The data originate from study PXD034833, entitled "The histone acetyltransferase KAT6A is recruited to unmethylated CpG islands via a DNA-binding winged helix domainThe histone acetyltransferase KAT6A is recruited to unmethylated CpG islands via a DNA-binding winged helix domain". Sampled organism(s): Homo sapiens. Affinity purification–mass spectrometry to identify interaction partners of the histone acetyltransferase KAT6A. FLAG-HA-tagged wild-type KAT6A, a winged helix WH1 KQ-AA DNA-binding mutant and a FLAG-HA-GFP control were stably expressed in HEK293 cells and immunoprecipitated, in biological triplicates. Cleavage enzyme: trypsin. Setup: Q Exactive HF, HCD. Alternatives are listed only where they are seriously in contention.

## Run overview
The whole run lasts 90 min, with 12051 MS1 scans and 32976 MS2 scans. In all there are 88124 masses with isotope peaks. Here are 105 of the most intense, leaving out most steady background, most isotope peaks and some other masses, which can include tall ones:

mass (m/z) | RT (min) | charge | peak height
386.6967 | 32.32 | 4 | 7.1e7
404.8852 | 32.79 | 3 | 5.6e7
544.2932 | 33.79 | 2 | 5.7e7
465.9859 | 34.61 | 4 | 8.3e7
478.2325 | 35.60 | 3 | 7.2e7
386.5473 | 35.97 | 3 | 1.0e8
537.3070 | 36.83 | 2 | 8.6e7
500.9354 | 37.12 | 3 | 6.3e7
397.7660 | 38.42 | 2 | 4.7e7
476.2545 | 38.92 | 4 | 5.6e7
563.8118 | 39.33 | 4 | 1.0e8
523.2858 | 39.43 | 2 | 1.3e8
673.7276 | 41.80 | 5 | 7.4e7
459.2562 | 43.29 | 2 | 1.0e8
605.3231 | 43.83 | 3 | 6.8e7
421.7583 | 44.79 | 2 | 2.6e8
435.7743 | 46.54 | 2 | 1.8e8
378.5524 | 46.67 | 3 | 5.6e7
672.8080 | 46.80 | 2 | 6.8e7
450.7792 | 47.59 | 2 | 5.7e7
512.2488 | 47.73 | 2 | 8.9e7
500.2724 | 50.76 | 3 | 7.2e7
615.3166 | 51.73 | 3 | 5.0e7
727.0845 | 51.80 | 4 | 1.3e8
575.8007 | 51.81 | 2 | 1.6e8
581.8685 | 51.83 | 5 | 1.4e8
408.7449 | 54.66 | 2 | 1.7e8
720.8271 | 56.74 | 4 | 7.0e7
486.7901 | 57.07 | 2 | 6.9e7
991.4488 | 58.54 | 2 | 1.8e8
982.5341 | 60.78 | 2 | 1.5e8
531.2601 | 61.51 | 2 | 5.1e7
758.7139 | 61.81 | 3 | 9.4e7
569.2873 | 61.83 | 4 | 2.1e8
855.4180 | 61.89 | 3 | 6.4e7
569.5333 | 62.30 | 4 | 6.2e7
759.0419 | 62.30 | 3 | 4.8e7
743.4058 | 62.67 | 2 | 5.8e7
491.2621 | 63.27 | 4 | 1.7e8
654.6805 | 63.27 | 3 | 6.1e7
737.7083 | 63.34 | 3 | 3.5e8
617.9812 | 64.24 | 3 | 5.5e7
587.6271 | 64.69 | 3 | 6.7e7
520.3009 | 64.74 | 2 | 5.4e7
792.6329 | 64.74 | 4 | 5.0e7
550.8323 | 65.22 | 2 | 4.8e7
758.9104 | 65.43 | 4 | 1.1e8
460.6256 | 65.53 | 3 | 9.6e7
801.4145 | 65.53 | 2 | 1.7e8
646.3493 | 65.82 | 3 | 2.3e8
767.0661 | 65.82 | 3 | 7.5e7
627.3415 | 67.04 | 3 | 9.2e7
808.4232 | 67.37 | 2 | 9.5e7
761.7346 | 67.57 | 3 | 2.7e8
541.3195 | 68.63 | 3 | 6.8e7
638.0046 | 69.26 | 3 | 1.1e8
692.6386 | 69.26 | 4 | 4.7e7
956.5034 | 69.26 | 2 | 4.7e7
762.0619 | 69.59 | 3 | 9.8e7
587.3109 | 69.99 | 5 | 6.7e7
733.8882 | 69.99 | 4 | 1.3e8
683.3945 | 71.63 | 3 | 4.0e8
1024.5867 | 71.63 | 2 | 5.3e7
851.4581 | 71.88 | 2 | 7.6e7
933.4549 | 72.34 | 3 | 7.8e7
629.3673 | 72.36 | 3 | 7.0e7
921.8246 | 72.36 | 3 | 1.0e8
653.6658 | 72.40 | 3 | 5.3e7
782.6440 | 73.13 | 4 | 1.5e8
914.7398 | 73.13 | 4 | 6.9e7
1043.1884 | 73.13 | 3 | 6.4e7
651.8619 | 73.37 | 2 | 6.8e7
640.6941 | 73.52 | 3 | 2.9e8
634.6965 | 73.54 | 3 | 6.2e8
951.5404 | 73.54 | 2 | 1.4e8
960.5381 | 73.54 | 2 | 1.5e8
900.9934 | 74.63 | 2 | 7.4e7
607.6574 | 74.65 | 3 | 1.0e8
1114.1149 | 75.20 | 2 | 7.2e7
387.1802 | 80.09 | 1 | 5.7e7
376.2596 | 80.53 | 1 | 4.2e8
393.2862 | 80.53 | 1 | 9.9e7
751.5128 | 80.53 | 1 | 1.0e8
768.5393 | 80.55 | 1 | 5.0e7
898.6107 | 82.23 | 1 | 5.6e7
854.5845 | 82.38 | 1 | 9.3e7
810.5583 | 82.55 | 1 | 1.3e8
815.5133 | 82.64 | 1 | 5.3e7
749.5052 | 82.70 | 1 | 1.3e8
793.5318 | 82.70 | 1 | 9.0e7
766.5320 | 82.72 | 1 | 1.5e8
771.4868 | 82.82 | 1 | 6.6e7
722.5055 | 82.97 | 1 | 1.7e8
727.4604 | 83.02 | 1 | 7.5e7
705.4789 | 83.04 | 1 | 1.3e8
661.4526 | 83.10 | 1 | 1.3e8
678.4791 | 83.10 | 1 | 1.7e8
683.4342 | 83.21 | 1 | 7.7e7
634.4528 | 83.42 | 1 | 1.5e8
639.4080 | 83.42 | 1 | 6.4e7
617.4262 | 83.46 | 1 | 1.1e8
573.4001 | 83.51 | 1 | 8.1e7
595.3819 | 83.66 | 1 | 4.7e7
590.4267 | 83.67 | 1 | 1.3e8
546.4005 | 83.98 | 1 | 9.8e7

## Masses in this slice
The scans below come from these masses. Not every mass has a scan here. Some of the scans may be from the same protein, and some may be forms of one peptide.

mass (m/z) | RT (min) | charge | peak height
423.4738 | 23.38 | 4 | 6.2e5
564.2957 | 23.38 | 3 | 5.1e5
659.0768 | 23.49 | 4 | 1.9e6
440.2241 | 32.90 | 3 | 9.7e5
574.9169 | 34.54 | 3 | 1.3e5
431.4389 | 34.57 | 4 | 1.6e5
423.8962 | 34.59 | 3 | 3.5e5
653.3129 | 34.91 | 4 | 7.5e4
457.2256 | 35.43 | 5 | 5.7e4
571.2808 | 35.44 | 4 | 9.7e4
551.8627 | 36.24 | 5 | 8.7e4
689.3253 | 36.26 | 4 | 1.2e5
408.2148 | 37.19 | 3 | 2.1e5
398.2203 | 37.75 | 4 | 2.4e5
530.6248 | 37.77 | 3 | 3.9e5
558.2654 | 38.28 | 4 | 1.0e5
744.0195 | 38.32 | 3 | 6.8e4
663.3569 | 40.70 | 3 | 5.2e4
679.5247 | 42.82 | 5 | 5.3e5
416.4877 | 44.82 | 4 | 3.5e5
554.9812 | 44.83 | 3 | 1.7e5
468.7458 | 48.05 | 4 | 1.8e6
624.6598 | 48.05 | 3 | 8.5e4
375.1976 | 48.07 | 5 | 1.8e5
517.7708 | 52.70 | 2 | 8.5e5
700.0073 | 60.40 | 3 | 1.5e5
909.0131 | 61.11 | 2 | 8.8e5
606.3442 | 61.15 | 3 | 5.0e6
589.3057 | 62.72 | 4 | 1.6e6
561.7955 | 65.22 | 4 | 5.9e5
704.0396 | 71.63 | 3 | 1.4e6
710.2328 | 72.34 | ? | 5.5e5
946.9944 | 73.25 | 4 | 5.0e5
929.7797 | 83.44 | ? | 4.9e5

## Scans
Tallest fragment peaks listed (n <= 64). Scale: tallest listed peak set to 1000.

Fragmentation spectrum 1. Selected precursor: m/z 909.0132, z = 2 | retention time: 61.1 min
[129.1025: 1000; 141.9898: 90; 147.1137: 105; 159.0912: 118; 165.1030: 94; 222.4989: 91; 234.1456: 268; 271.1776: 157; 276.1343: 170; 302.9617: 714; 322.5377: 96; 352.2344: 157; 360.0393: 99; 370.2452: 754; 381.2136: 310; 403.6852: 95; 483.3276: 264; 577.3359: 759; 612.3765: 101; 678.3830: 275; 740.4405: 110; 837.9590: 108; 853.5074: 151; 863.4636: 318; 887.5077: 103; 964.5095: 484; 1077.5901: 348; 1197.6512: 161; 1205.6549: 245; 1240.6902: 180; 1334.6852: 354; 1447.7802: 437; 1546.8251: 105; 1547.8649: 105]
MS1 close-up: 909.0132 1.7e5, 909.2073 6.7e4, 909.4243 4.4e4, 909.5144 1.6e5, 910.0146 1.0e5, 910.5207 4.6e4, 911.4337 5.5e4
Top hit: AAKVLEQLTGQTPVFSK - 99%
Source protein: Large ribosomal subunit protein uL5 (RPL11, P62913)
Peak annotations:
* 129.1025 = y1-H2O
* 147.1137 = y1
* 234.1456 = y2
* 271.1776 = b3
* 352.2344 = b4-H2O
* 370.2452 = b4
* 381.2136 = y3
* 483.3276 = b5
* 577.3359 = y5
* 612.3765 = b6
* 678.3830 = y6
* 740.4405 = b7
* 853.5074 = b8
* 863.4636 = y8
* 964.5095 = y9
* 1077.5901 = y10
* 1205.6549 = y11
* 1240.6902 = b12
* 1334.6852 = y12
* 1447.7802 = y13
* 1546.8251 = y14

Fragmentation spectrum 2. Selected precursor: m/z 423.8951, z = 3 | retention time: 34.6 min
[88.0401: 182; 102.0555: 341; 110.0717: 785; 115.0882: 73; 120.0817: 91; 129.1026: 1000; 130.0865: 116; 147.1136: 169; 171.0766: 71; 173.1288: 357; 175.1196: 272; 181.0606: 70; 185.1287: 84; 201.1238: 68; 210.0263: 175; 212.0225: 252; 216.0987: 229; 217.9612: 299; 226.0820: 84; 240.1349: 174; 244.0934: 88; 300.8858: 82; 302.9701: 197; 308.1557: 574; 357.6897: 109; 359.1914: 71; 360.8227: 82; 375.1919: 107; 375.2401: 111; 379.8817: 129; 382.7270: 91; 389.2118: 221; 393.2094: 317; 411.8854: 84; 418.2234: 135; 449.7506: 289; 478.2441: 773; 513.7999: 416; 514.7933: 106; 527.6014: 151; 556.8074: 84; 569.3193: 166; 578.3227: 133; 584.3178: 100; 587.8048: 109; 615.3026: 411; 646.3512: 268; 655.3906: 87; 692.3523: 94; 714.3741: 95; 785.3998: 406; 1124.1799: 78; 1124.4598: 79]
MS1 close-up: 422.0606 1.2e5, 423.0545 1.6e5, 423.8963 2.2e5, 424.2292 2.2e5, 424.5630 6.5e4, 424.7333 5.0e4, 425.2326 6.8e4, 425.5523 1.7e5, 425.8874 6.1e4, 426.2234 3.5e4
Top hit: NEKIAVHCTVR - 99%
Source protein: Large ribosomal subunit protein uL5 (RPL11, P62913)
Peak annotations:
* 102.0555 = immonium E
* 110.0717 = immonium H
* 173.1288 = internal-TV-CO
* 175.1196 = y1
* 185.1287 = internal-IA
* 201.1238 = internal-TV
* 216.0987 = a2
* 226.0820 = b2-H2O
* 244.0934 = b2
* 308.1557 = y5^2
* 357.6897 = y6^2
* 375.2401 = y3
* 393.2094 = y7^2
* 418.2234 = p-NH3^3
* 449.7506 = y8^2
* 478.2441 = y4
* 513.7999 = y9^2
* 569.3193 = y10-H2O^2
* 578.3227 = y10^2
* 615.3026 = y5
* 714.3741 = y6

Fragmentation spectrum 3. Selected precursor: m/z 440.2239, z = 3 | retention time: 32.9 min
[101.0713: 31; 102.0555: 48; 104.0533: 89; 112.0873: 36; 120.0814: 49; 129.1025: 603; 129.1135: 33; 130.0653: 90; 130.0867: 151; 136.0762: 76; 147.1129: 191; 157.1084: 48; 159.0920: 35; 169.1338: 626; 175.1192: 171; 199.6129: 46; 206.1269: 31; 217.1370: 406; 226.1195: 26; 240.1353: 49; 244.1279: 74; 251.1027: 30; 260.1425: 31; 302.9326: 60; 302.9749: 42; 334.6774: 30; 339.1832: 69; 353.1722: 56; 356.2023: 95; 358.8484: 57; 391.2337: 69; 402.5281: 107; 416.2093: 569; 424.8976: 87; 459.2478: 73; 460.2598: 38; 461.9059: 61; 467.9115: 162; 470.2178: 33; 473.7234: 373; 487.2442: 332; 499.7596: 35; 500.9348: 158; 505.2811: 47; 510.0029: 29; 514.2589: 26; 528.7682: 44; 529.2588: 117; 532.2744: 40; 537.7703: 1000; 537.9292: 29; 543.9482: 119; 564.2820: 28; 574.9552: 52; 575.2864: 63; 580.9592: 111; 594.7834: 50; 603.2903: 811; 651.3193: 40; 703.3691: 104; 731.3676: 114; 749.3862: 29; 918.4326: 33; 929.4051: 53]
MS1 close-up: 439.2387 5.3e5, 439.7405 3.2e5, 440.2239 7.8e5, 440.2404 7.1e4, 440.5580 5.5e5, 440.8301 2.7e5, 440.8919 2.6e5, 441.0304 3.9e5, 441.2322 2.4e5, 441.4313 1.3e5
Top hit: LMKDYYSSRR - 99%
Source protein: Protein CMSS1 (CMSS1, Q9BQ75)
Peak annotations:
* 104.0533 = immonium M
* 112.0873 = immonium R-NH3
* 129.1135 = immonium R
* 136.0762 = immonium Y
* 157.1084 = y1-H2O
* 175.1192 = y1
* 217.1370 = a2
* 244.1279 = internal-KD
* 251.1027 = internal-YS
* 260.1425 = internal-MK
* 334.6774 = y5^2
* 356.2023 = b3-NH3
* 358.8484 = y8^3
* 402.5281 = y9^3
* 416.2093 = y6^2
* 473.7234 = y7^2
* 505.2811 = y4
* 528.7682 = y8-H2O^2
* 529.2588 = y8-NH3^2
* 537.7703 = y8^2
* 594.7834 = y9-NH3^2
* 603.2903 = y9^2
* 651.3193 = b5
* 929.4051 = y7-NH3

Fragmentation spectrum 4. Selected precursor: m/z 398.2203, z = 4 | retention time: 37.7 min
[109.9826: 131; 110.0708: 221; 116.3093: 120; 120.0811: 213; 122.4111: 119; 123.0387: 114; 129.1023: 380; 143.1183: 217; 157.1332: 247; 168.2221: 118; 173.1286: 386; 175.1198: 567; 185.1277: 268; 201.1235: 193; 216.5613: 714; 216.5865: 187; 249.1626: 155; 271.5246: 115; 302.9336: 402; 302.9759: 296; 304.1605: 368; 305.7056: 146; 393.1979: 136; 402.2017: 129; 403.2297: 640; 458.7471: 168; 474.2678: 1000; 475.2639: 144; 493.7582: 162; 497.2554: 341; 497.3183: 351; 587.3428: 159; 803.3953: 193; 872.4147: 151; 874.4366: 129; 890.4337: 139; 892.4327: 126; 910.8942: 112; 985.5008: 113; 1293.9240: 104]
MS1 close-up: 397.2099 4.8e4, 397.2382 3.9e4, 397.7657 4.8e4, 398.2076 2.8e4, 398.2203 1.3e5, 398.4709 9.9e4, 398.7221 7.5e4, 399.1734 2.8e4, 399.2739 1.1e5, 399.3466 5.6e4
Top hit: RKQSSSEISLAVER - 99%
Source protein: Protein PRRC2A (PRRC2A, P48634)
Peak annotations:
* 175.1198 = y1
* 304.1605 = y2
* 393.1979 = b7-H2O^2
* 402.2017 = b7^2
* 403.2297 = y3
* 458.7471 = b8^2
* 474.2678 = y4
* 493.7582 = b9-NH3^2
* 587.3428 = y5
* 803.3953 = b7
* 985.5008 = b9-H2O

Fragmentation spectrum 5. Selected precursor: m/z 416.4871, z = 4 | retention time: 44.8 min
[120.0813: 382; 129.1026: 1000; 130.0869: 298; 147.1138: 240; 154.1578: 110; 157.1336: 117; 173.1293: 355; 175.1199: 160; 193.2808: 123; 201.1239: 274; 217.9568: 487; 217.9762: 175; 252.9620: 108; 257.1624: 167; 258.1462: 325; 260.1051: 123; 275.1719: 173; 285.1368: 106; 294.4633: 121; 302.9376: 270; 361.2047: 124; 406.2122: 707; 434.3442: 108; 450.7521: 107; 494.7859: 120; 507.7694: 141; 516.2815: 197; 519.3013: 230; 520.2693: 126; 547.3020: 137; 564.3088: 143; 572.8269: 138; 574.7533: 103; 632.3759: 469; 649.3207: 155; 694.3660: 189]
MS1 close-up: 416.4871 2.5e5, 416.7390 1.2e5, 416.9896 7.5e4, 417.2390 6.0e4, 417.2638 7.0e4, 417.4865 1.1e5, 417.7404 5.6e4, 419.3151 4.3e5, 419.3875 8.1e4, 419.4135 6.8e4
Top hit: KMDKTAKLDLLMQK - 90%
Source protein: ATP-dependent RNA helicase DDX24 (DDX24, Q9GZR7)
Peak annotations:
* 129.1026 = y1-H2O
* 130.0869 = y1-NH3
* 147.1138 = y1
* 257.1624 = y2-H2O
* 258.1462 = y2-NH3
* 275.1719 = y2
* 406.2122 = y3
* 507.7694 = b9-NH3^2
* 516.2815 = b9^2
* 519.3013 = y4
* 564.3088 = b10-NH3^2
* 572.8269 = b10^2
* 632.3759 = y5

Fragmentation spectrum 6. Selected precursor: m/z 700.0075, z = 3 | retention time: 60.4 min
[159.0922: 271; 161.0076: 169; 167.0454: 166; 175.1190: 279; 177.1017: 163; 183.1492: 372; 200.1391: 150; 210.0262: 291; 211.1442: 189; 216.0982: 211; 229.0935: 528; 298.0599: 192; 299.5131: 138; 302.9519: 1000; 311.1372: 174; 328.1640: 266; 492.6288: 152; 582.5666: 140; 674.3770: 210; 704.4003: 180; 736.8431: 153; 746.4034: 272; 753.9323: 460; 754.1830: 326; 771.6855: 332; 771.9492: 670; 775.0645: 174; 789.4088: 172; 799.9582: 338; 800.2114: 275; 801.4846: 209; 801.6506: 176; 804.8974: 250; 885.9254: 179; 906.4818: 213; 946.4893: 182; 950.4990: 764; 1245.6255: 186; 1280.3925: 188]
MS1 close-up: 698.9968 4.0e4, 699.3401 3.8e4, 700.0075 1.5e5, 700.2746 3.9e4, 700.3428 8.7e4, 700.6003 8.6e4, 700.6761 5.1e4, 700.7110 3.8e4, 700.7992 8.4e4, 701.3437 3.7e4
Top hit: NNVYFSQSAANLDNAWKR - 90%
Source protein: ATPase family AAA domain-containing protein 5 (ATAD5, Q96QE3)
Peak annotations:
* 159.0922 = immonium W
* 175.1190 = y1
* 229.0935 = b2
* 311.1372 = b3-NH3
* 328.1640 = b3
* 674.3770 = y5
* 789.4088 = y6
* 885.9254 = y15^2
* 1245.6255 = y11

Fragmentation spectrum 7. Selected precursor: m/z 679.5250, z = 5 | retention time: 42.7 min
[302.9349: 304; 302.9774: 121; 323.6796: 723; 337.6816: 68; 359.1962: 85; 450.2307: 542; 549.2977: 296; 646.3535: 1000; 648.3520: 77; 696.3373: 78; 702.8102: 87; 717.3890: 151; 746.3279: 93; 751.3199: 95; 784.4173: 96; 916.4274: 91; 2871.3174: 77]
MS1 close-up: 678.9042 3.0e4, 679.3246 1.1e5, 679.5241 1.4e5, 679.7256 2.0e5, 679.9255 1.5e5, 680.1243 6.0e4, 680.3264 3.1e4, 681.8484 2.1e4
Top hit: no reliable match

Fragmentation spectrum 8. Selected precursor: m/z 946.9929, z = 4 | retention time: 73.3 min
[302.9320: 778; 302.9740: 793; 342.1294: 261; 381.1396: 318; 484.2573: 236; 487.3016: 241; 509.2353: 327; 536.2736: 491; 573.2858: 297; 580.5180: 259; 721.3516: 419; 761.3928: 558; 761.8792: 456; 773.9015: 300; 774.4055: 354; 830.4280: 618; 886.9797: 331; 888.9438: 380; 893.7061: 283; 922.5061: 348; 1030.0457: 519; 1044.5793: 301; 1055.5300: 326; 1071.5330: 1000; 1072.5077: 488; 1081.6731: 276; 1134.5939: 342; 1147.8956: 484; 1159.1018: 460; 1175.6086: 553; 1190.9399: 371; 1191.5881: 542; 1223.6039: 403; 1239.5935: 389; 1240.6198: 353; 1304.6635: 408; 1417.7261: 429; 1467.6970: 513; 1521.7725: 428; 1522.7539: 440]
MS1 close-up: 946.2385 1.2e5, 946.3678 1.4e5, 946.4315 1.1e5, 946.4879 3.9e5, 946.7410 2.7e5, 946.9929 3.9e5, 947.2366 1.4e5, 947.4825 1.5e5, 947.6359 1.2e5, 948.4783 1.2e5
Top hit: unknown

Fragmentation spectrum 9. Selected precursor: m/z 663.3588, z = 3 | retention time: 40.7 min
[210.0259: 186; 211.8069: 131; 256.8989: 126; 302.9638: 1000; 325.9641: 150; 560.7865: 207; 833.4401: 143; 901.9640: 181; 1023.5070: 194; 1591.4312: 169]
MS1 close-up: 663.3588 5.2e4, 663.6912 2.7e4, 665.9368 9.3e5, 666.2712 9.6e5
Top hit: GKLGGPKETPPN(+0.98)GNLSPAPR - 40%; else GKLGGPKETPPNGN(+0.98)LSPAPR - 10%
The fragments leave the site open.
Source protein: Protein PRRC2A (PRRC2A, P48634), if the peptide is right
Peak annotations, assuming the first:
* 560.7865 = y11^2
* 901.9640 = y18^2
* 1023.5070 = y10

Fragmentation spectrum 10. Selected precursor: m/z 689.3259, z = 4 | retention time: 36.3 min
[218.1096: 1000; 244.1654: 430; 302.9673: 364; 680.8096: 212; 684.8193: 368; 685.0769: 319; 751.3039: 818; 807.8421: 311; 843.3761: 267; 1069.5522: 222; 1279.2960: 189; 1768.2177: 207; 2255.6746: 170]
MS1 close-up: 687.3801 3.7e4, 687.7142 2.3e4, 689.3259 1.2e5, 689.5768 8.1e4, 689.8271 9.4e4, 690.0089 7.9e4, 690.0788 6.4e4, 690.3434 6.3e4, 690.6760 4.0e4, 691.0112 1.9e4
Top hit: QRGSETGSETHESDLAPSDKEAPTPK - 60%
Source protein: Protein PRRC2A (PRRC2A, P48634), if the peptide is right
Peak annotations:
* 244.1654 = y2
* 684.8193 = p-H2O^4
* 685.0769 = p-NH3^4
* 751.3039 = b14^2
* 807.8421 = b15^2
* 843.3761 = b16^2
* 1069.5522 = y10

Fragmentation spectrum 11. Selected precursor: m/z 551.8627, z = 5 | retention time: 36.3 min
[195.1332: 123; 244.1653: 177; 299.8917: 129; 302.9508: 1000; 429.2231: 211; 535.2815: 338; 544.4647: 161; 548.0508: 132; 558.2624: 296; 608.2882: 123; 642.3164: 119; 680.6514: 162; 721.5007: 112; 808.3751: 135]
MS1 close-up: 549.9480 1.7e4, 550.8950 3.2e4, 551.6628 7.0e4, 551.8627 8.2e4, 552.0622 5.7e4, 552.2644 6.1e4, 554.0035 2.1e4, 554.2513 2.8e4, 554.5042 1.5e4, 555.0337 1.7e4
Top hit: QRGSETGSETHESDLAPSDKEAPTPK via the M+1 peak - 60%
Source protein: Protein PRRC2A (PRRC2A, P48634), if the peptide is right
Peak annotations:
* 244.1653 = y2
* 429.2231 = b4
* 535.2815 = y10^2
* 548.0508 = p-H2O^5
* 558.2624 = b5
* 608.2882 = y17^3

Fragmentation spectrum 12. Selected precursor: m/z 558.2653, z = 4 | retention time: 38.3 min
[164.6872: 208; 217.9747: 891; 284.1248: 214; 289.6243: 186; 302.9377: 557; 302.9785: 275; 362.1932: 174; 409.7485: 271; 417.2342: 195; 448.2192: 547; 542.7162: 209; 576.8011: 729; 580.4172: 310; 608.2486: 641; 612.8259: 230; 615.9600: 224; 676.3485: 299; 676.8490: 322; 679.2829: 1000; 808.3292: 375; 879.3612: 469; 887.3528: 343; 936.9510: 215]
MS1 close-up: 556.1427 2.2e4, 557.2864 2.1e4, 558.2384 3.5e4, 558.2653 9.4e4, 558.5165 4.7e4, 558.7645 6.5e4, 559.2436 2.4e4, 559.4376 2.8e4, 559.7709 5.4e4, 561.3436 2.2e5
Top hit: TKIKADPDGPEAQAEAC(+57.02)SGER - 90%
Source protein: H/ACA ribonucleoprotein complex subunit 2 (NHP2, Q9NX24)
Peak annotations:
* 284.1248 = internal-ADP
* 448.2192 = y4
* 576.8011 = b11^2
* 608.2486 = y5
* 676.3485 = b13^2
* 676.8490 = b13^2+i
* 679.2829 = y6
* 808.3292 = y7
* 879.3612 = y8

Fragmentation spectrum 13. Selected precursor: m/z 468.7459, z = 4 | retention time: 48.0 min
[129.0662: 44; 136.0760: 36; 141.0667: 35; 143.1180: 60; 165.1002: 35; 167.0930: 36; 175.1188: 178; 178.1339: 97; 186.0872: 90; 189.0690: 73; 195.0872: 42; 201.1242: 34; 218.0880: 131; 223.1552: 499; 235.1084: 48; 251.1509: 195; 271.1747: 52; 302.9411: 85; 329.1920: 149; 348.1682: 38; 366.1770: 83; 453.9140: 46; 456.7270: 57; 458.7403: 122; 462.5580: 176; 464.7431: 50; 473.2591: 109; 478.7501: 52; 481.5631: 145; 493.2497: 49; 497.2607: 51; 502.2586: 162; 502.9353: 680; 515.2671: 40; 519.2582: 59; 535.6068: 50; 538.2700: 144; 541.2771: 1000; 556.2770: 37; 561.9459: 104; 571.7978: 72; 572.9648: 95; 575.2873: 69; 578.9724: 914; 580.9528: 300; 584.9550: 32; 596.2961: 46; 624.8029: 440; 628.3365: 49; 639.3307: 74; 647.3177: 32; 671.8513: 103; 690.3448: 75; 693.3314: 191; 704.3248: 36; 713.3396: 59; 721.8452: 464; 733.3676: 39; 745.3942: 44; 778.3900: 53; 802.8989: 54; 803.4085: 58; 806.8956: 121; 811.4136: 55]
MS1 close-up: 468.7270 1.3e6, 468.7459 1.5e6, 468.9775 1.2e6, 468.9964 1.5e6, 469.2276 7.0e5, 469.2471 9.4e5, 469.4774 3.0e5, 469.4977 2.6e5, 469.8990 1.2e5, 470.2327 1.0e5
Top hit: HIDFSLRSPYGGGRPGR - 99%
Source protein: Small ribosomal subunit protein uS4 (RPS9, P46781)
Peak annotations:
* 136.0760 = immonium Y
* 165.1002 = y3^2
* 175.1188 = y1
* 201.1242 = internal-SL
* 223.1552 = a2
* 235.1084 = internal-FS
* 251.1509 = b2
* 329.1920 = y3
* 348.1682 = b3-H2O
* 366.1770 = b3
* 453.9140 = y13^3
* 458.7403 = y9^2
* 478.7501 = b8^2
* 493.2497 = y10-H2O^2
* 502.2586 = y10^2
* 502.9353 = y14^3
* 515.2671 = b14^3
* 541.2771 = y15^3
* 571.7978 = y11-NH3^2
* 578.9724 = y16^3
* 628.3365 = y12-NH3^2
* 639.3307 = y7-NH3
* 671.8513 = y13-NH3^2
* 802.8989 = y15-NH3^2
* 811.4136 = y15^2

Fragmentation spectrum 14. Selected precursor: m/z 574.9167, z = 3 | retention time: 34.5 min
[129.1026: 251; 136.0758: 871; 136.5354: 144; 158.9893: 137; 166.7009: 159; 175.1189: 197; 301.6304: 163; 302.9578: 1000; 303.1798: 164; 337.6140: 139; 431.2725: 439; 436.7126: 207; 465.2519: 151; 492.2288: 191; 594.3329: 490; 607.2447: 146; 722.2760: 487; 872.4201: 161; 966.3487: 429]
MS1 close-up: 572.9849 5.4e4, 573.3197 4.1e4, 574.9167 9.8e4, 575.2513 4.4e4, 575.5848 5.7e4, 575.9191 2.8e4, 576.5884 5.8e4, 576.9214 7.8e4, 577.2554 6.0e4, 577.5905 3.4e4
Top hit: YRDDGDEDYYKQR - 99%
Source protein: DNA excision repair protein ERCC-6 (ERCC6, Q03468)
Peak annotations:
* 136.0758 = immonium Y
* 175.1189 = y1
* 303.1798 = y2
* 431.2725 = y3
* 436.7126 = y6^2
* 492.2288 = y7-H2O^2
* 594.3329 = y4
* 607.2447 = b5
* 722.2760 = b6
* 872.4201 = y6
* 966.3487 = b8

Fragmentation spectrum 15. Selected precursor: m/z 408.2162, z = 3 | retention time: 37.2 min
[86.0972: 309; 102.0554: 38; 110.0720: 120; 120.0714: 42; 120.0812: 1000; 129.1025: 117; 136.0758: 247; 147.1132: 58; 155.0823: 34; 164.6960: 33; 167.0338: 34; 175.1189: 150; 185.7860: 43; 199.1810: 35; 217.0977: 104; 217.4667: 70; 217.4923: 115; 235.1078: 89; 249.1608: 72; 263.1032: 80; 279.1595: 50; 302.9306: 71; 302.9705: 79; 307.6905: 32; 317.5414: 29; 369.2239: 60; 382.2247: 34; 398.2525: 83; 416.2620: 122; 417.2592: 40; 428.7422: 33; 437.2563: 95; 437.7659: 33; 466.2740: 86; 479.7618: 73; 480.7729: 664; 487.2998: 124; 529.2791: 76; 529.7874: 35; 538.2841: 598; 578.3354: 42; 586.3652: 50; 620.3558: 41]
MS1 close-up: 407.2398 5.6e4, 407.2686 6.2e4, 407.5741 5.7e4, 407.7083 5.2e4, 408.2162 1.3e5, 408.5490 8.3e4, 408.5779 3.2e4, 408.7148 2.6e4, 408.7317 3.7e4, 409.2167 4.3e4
Top hit: FDSPRGPPPPR - 99%
Source protein: Sentrin-specific protease 3 (SENP3, Q9H4L4)
Peak annotations:
* 120.0812 = immonium F
* 155.0823 = internal-GP
* 175.1189 = y1
* 235.1078 = a2
* 263.1032 = b2
* 369.2239 = y3
* 428.7422 = y8-NH3^2
* 437.2563 = y8^2
* 466.2740 = y4
* 480.7729 = y9^2
* 529.2791 = y10-H2O^2
* 538.2841 = y10^2
* 620.3558 = y6

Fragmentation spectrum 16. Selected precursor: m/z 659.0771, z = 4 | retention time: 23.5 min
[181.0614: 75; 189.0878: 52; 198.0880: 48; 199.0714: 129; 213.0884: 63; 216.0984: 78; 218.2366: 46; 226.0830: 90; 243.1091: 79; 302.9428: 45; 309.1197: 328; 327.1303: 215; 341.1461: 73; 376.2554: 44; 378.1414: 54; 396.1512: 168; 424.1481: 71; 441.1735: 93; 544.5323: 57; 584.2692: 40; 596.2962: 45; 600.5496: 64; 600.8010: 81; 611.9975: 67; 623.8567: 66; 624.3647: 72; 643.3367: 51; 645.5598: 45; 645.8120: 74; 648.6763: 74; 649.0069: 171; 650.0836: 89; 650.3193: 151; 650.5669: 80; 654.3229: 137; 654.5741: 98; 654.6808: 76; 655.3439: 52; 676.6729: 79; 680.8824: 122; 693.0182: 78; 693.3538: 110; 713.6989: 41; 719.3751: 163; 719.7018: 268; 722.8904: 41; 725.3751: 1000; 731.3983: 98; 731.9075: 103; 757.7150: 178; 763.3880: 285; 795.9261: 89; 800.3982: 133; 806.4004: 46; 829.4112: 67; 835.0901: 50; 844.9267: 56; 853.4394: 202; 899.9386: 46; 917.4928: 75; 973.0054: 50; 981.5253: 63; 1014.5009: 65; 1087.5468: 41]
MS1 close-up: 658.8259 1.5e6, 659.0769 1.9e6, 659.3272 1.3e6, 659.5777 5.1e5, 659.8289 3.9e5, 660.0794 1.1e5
Top hit: not identified

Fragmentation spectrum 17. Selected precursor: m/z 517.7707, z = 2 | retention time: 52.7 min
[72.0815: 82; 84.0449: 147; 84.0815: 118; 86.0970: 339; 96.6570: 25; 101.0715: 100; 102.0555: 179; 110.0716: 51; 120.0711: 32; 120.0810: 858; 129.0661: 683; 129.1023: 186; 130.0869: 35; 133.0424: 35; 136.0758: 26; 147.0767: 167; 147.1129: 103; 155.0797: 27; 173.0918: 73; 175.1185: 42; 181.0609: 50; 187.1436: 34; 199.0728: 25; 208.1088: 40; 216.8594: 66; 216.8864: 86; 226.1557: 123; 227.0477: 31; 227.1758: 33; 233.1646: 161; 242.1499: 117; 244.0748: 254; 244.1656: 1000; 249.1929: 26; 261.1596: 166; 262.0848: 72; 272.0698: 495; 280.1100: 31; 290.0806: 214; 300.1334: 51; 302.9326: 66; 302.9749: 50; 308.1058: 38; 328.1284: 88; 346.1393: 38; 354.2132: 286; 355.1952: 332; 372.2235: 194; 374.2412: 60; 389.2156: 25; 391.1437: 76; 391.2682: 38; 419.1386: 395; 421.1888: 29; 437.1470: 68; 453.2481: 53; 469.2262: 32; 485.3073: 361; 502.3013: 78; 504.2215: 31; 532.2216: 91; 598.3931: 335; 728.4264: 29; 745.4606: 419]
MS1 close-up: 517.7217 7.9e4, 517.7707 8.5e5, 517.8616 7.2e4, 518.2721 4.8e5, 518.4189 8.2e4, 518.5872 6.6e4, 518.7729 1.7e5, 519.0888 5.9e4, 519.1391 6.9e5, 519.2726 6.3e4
Top hit: EC(+57.02)FLIQPK - 99%
Source protein: Protein CMSS1 (CMSS1, Q9BQ75)
Peak annotations:
* 84.0449 = immonium E-H2O
* 84.0815 = immonium K-NH3
* 86.0970 = immonium L/I
* 101.0715 = immonium Q
* 102.0555 = a1
* 120.0810 = immonium F
* 129.1023 = y1-H2O
* 130.0869 = y1-NH3
* 133.0424 = immonium C(cam)
* 147.1129 = y1
* 226.1557 = y2-H2O
* 227.1758 = internal-LI
* 233.1646 = internal-FL-CO
* 242.1499 = internal-IQ
* 244.1656 = y2
* 261.1596 = internal-FL
* 262.0848 = a2
* 272.0698 = b2-H2O
* 280.1100 = internal-C(+57.02)F-CO
* 290.0806 = b2
* 308.1058 = internal-C(+57.02)F
* 354.2132 = y3-H2O
* 355.1952 = y3-NH3
* 372.2235 = y3
* 374.2412 = internal-FLI
* 419.1386 = b3-H2O
* 421.1888 = internal-C(+57.02)FL
* 437.1470 = b3
* 453.2481 = y7^2
* 485.3073 = y4
* 502.3013 = internal-FLIQ
* 532.2216 = b4-H2O
* 598.3931 = y5
* 728.4264 = y6-NH3
* 745.4606 = y6

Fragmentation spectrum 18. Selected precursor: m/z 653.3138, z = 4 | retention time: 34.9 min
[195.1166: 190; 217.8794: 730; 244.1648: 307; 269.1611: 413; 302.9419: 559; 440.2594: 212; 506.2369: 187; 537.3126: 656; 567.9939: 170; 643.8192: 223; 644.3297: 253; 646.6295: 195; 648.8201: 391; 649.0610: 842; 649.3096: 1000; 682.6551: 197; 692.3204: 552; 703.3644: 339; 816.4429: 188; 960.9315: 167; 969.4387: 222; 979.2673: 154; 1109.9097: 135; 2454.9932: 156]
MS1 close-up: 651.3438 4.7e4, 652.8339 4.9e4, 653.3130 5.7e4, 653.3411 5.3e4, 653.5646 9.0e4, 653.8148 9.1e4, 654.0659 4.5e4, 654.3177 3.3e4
Top hit: SYREFRGDDGRGGGTGGPNHPPAPR - 60%
Source protein: Protein PRRC2A (PRRC2A, P48634), if the peptide is right
Peak annotations:
* 269.1611 = y5^2
* 440.2594 = y4
* 506.2369 = b8^2
* 537.3126 = y5
* 648.8201 = p-H2O^4
* 649.0610 = p-NH3^4
* 649.3096 = p-NH3^4+i

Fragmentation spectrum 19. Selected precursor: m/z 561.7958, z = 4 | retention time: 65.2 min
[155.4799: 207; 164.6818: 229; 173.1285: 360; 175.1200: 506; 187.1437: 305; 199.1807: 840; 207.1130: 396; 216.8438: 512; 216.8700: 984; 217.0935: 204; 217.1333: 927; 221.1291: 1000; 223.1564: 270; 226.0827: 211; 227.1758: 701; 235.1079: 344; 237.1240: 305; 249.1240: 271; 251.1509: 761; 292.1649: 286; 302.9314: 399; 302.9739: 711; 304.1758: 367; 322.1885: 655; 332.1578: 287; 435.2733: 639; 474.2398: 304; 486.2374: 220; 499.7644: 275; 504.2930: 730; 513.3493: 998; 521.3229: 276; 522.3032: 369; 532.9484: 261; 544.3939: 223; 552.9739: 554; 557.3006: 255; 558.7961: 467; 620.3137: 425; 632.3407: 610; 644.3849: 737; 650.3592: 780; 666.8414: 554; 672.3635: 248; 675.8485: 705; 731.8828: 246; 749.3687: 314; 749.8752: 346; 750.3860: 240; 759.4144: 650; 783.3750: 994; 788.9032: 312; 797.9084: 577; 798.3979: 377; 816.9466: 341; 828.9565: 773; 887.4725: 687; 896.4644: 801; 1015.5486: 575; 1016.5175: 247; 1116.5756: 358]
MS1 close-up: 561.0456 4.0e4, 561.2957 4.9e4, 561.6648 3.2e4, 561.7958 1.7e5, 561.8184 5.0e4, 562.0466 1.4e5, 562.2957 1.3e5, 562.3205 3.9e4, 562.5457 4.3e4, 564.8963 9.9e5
Top hit: HLALSQPFSFTQQDMPKLR - 99%
Source protein: Sentrin-specific protease 3 (SENP3, Q9H4L4)
Peak annotations:
* 175.1200 = y1
* 207.1130 = internal-FS-CO
* 221.1291 = internal-FT-CO
* 223.1564 = a2
* 235.1079 = internal-FS
* 249.1240 = internal-FT
* 251.1509 = b2
* 304.1758 = b3-H2O
* 322.1885 = b3
* 435.2733 = b4
* 499.7644 = y8-NH3^2
* 504.2930 = b5-H2O
* 513.3493 = y4
* 522.3032 = b5
* 557.3006 = p-H2O^4
* 558.7961 = y9^2
* 632.3407 = y10^2
* 644.3849 = y5
* 650.3592 = b6
* 666.8414 = y11-H2O^2
* 675.8485 = y11^2
* 749.3687 = y12^2
* 749.8752 = y12^2+i
* 759.4144 = y6
* 788.9032 = y13-H2O^2
* 797.9084 = y13^2
* 887.4725 = y7
* 1015.5486 = y8
* 1116.5756 = y9

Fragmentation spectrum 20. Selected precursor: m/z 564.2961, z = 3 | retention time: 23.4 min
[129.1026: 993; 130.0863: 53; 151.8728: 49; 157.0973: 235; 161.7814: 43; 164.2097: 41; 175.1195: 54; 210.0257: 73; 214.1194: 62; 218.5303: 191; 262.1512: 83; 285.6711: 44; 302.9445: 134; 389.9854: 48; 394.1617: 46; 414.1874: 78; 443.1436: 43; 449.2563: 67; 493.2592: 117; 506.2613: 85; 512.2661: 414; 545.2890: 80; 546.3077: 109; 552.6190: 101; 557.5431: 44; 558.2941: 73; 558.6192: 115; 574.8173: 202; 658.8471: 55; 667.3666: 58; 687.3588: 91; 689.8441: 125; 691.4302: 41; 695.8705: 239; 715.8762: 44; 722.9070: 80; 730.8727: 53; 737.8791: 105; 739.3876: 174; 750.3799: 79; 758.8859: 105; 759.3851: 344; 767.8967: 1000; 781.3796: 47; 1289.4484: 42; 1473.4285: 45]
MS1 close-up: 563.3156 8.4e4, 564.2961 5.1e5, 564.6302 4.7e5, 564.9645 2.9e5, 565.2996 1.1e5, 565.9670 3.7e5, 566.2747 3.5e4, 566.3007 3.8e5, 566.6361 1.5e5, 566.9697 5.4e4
Top hit: GVGSGGQGPPPPRRESR - 99%
Source protein: Protein PRRC2A (PRRC2A, P48634)
Peak annotations:
* 129.1026 = a2
* 157.0973 = b2
* 175.1195 = y1
* 214.1194 = b3
* 262.1512 = y2
* 449.2563 = y7^2
* 493.2592 = y14^3
* 512.2661 = y15^3
* 545.2890 = y16^3
* 546.3077 = y9^2
* 558.2941 = p-H2O^3
* 558.6192 = p-NH3^3
* 574.8173 = y10^2
* 658.8471 = y12-NH3^2
* 687.3588 = y13-NH3^2
* 695.8705 = y13^2
* 730.8727 = y14-NH3^2
* 739.3876 = y14^2
* 750.3799 = b16-NH3^2
* 758.8859 = b16^2
* 759.3851 = y15-NH3^2
* 767.8967 = y15^2

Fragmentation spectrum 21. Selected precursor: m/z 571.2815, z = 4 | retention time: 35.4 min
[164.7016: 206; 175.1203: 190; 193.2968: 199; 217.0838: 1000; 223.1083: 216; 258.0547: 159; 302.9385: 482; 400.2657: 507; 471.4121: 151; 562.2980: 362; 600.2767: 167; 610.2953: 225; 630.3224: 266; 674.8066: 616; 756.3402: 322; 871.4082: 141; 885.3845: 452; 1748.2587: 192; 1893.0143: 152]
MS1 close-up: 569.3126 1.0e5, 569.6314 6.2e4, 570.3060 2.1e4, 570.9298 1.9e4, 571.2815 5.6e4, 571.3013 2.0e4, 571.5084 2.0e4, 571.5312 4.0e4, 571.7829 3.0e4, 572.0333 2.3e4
Top hit: GRTASETRSEGSEYEEIPKR - 90%
Source protein: Protein PRRC2A (PRRC2A, P48634)
Peak annotations:
* 175.1203 = y1
* 400.2657 = y3
* 610.2953 = b12^2
* 674.8066 = b13^2
* 756.3402 = b14^2
* 885.3845 = b16^2

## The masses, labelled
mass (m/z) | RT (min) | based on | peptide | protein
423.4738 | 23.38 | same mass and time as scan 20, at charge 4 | GVGSGGQGPPPPRRESR | PRRC2A
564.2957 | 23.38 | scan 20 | GVGSGGQGPPPPRRESR | PRRC2A
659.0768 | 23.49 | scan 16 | not assigned | -
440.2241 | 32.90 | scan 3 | LMKDYYSSRR | CMSS1
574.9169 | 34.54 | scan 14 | YRDDGDEDYYKQR | ERCC6
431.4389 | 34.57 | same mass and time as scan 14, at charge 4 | YRDDGDEDYYKQR | ERCC6
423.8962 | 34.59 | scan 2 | NEKIAVHCTVR | RPL11
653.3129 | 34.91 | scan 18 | SYREFRGDDGRGGGTGGPNHPPAPR (uncertain) | PRRC2A, if the peptide is right
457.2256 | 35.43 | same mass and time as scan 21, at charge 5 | GRTASETRSEGSEYEEIPKR | PRRC2A
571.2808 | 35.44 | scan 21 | GRTASETRSEGSEYEEIPKR | PRRC2A
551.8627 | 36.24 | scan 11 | QRGSETGSETHESDLAPSDKEAPTPK via the M+1 peak (uncertain) | PRRC2A, if the peptide is right
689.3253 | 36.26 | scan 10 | QRGSETGSETHESDLAPSDKEAPTPK (uncertain) | PRRC2A, if the peptide is right
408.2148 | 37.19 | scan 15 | FDSPRGPPPPR | SENP3
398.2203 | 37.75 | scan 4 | RKQSSSEISLAVER | PRRC2A
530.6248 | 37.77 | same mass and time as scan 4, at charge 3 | RKQSSSEISLAVER | PRRC2A
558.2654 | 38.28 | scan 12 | TKIKADPDGPEAQAEAC(+57.02)SGER | NHP2
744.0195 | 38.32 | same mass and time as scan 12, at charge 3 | TKIKADPDGPEAQAEAC(+57.02)SGER | NHP2
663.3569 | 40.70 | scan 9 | GKLGGPKETPPN(+0.98)GNLSPAPR (only a guess) | PRRC2A, if the peptide is right
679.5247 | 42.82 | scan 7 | not assigned | -
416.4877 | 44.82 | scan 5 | KMDKTAKLDLLMQK | DDX24
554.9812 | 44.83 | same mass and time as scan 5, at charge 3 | KMDKTAKLDLLMQK | DDX24
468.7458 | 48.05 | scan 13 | HIDFSLRSPYGGGRPGR | RPS9
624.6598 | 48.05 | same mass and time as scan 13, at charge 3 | HIDFSLRSPYGGGRPGR | RPS9
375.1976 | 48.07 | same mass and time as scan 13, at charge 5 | HIDFSLRSPYGGGRPGR | RPS9
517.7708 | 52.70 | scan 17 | EC(+57.02)FLIQPK | CMSS1
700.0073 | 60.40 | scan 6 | NNVYFSQSAANLDNAWKR | ATAD5
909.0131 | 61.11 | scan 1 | AAKVLEQLTGQTPVFSK | RPL11
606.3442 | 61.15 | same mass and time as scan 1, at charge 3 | AAKVLEQLTGQTPVFSK | RPL11
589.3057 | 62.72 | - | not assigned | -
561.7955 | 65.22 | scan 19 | HLALSQPFSFTQQDMPKLR | SENP3
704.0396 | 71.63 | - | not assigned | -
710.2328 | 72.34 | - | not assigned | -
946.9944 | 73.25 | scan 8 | not assigned | -
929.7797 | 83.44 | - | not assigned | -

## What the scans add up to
- Scans 1 and 2: 2 peptides of Large ribosomal subunit protein uL5 (RPL11, P62913). These scans cover residues 36-52 and 65-75 of its 178 residues.
- Scans 3 and 17: 2 peptides of Protein CMSS1 (CMSS1, Q9BQ75). These scans cover residues 54-61 and 98-107 of its 279 residues.
- Scans 4, 20 and 21: 3 peptides of Protein PRRC2A (PRRC2A, P48634). These scans cover residues 453-466, 905-921 and 1081-1100 of its 2157 residues. Scans 9, 10, 11 and 18 may belong here too.
- Scans 15 and 19: 2 peptides of Sentrin-specific protease 3 (SENP3, Q9H4L4). These scans cover residues 186-196 and 542-560 of its 574 residues.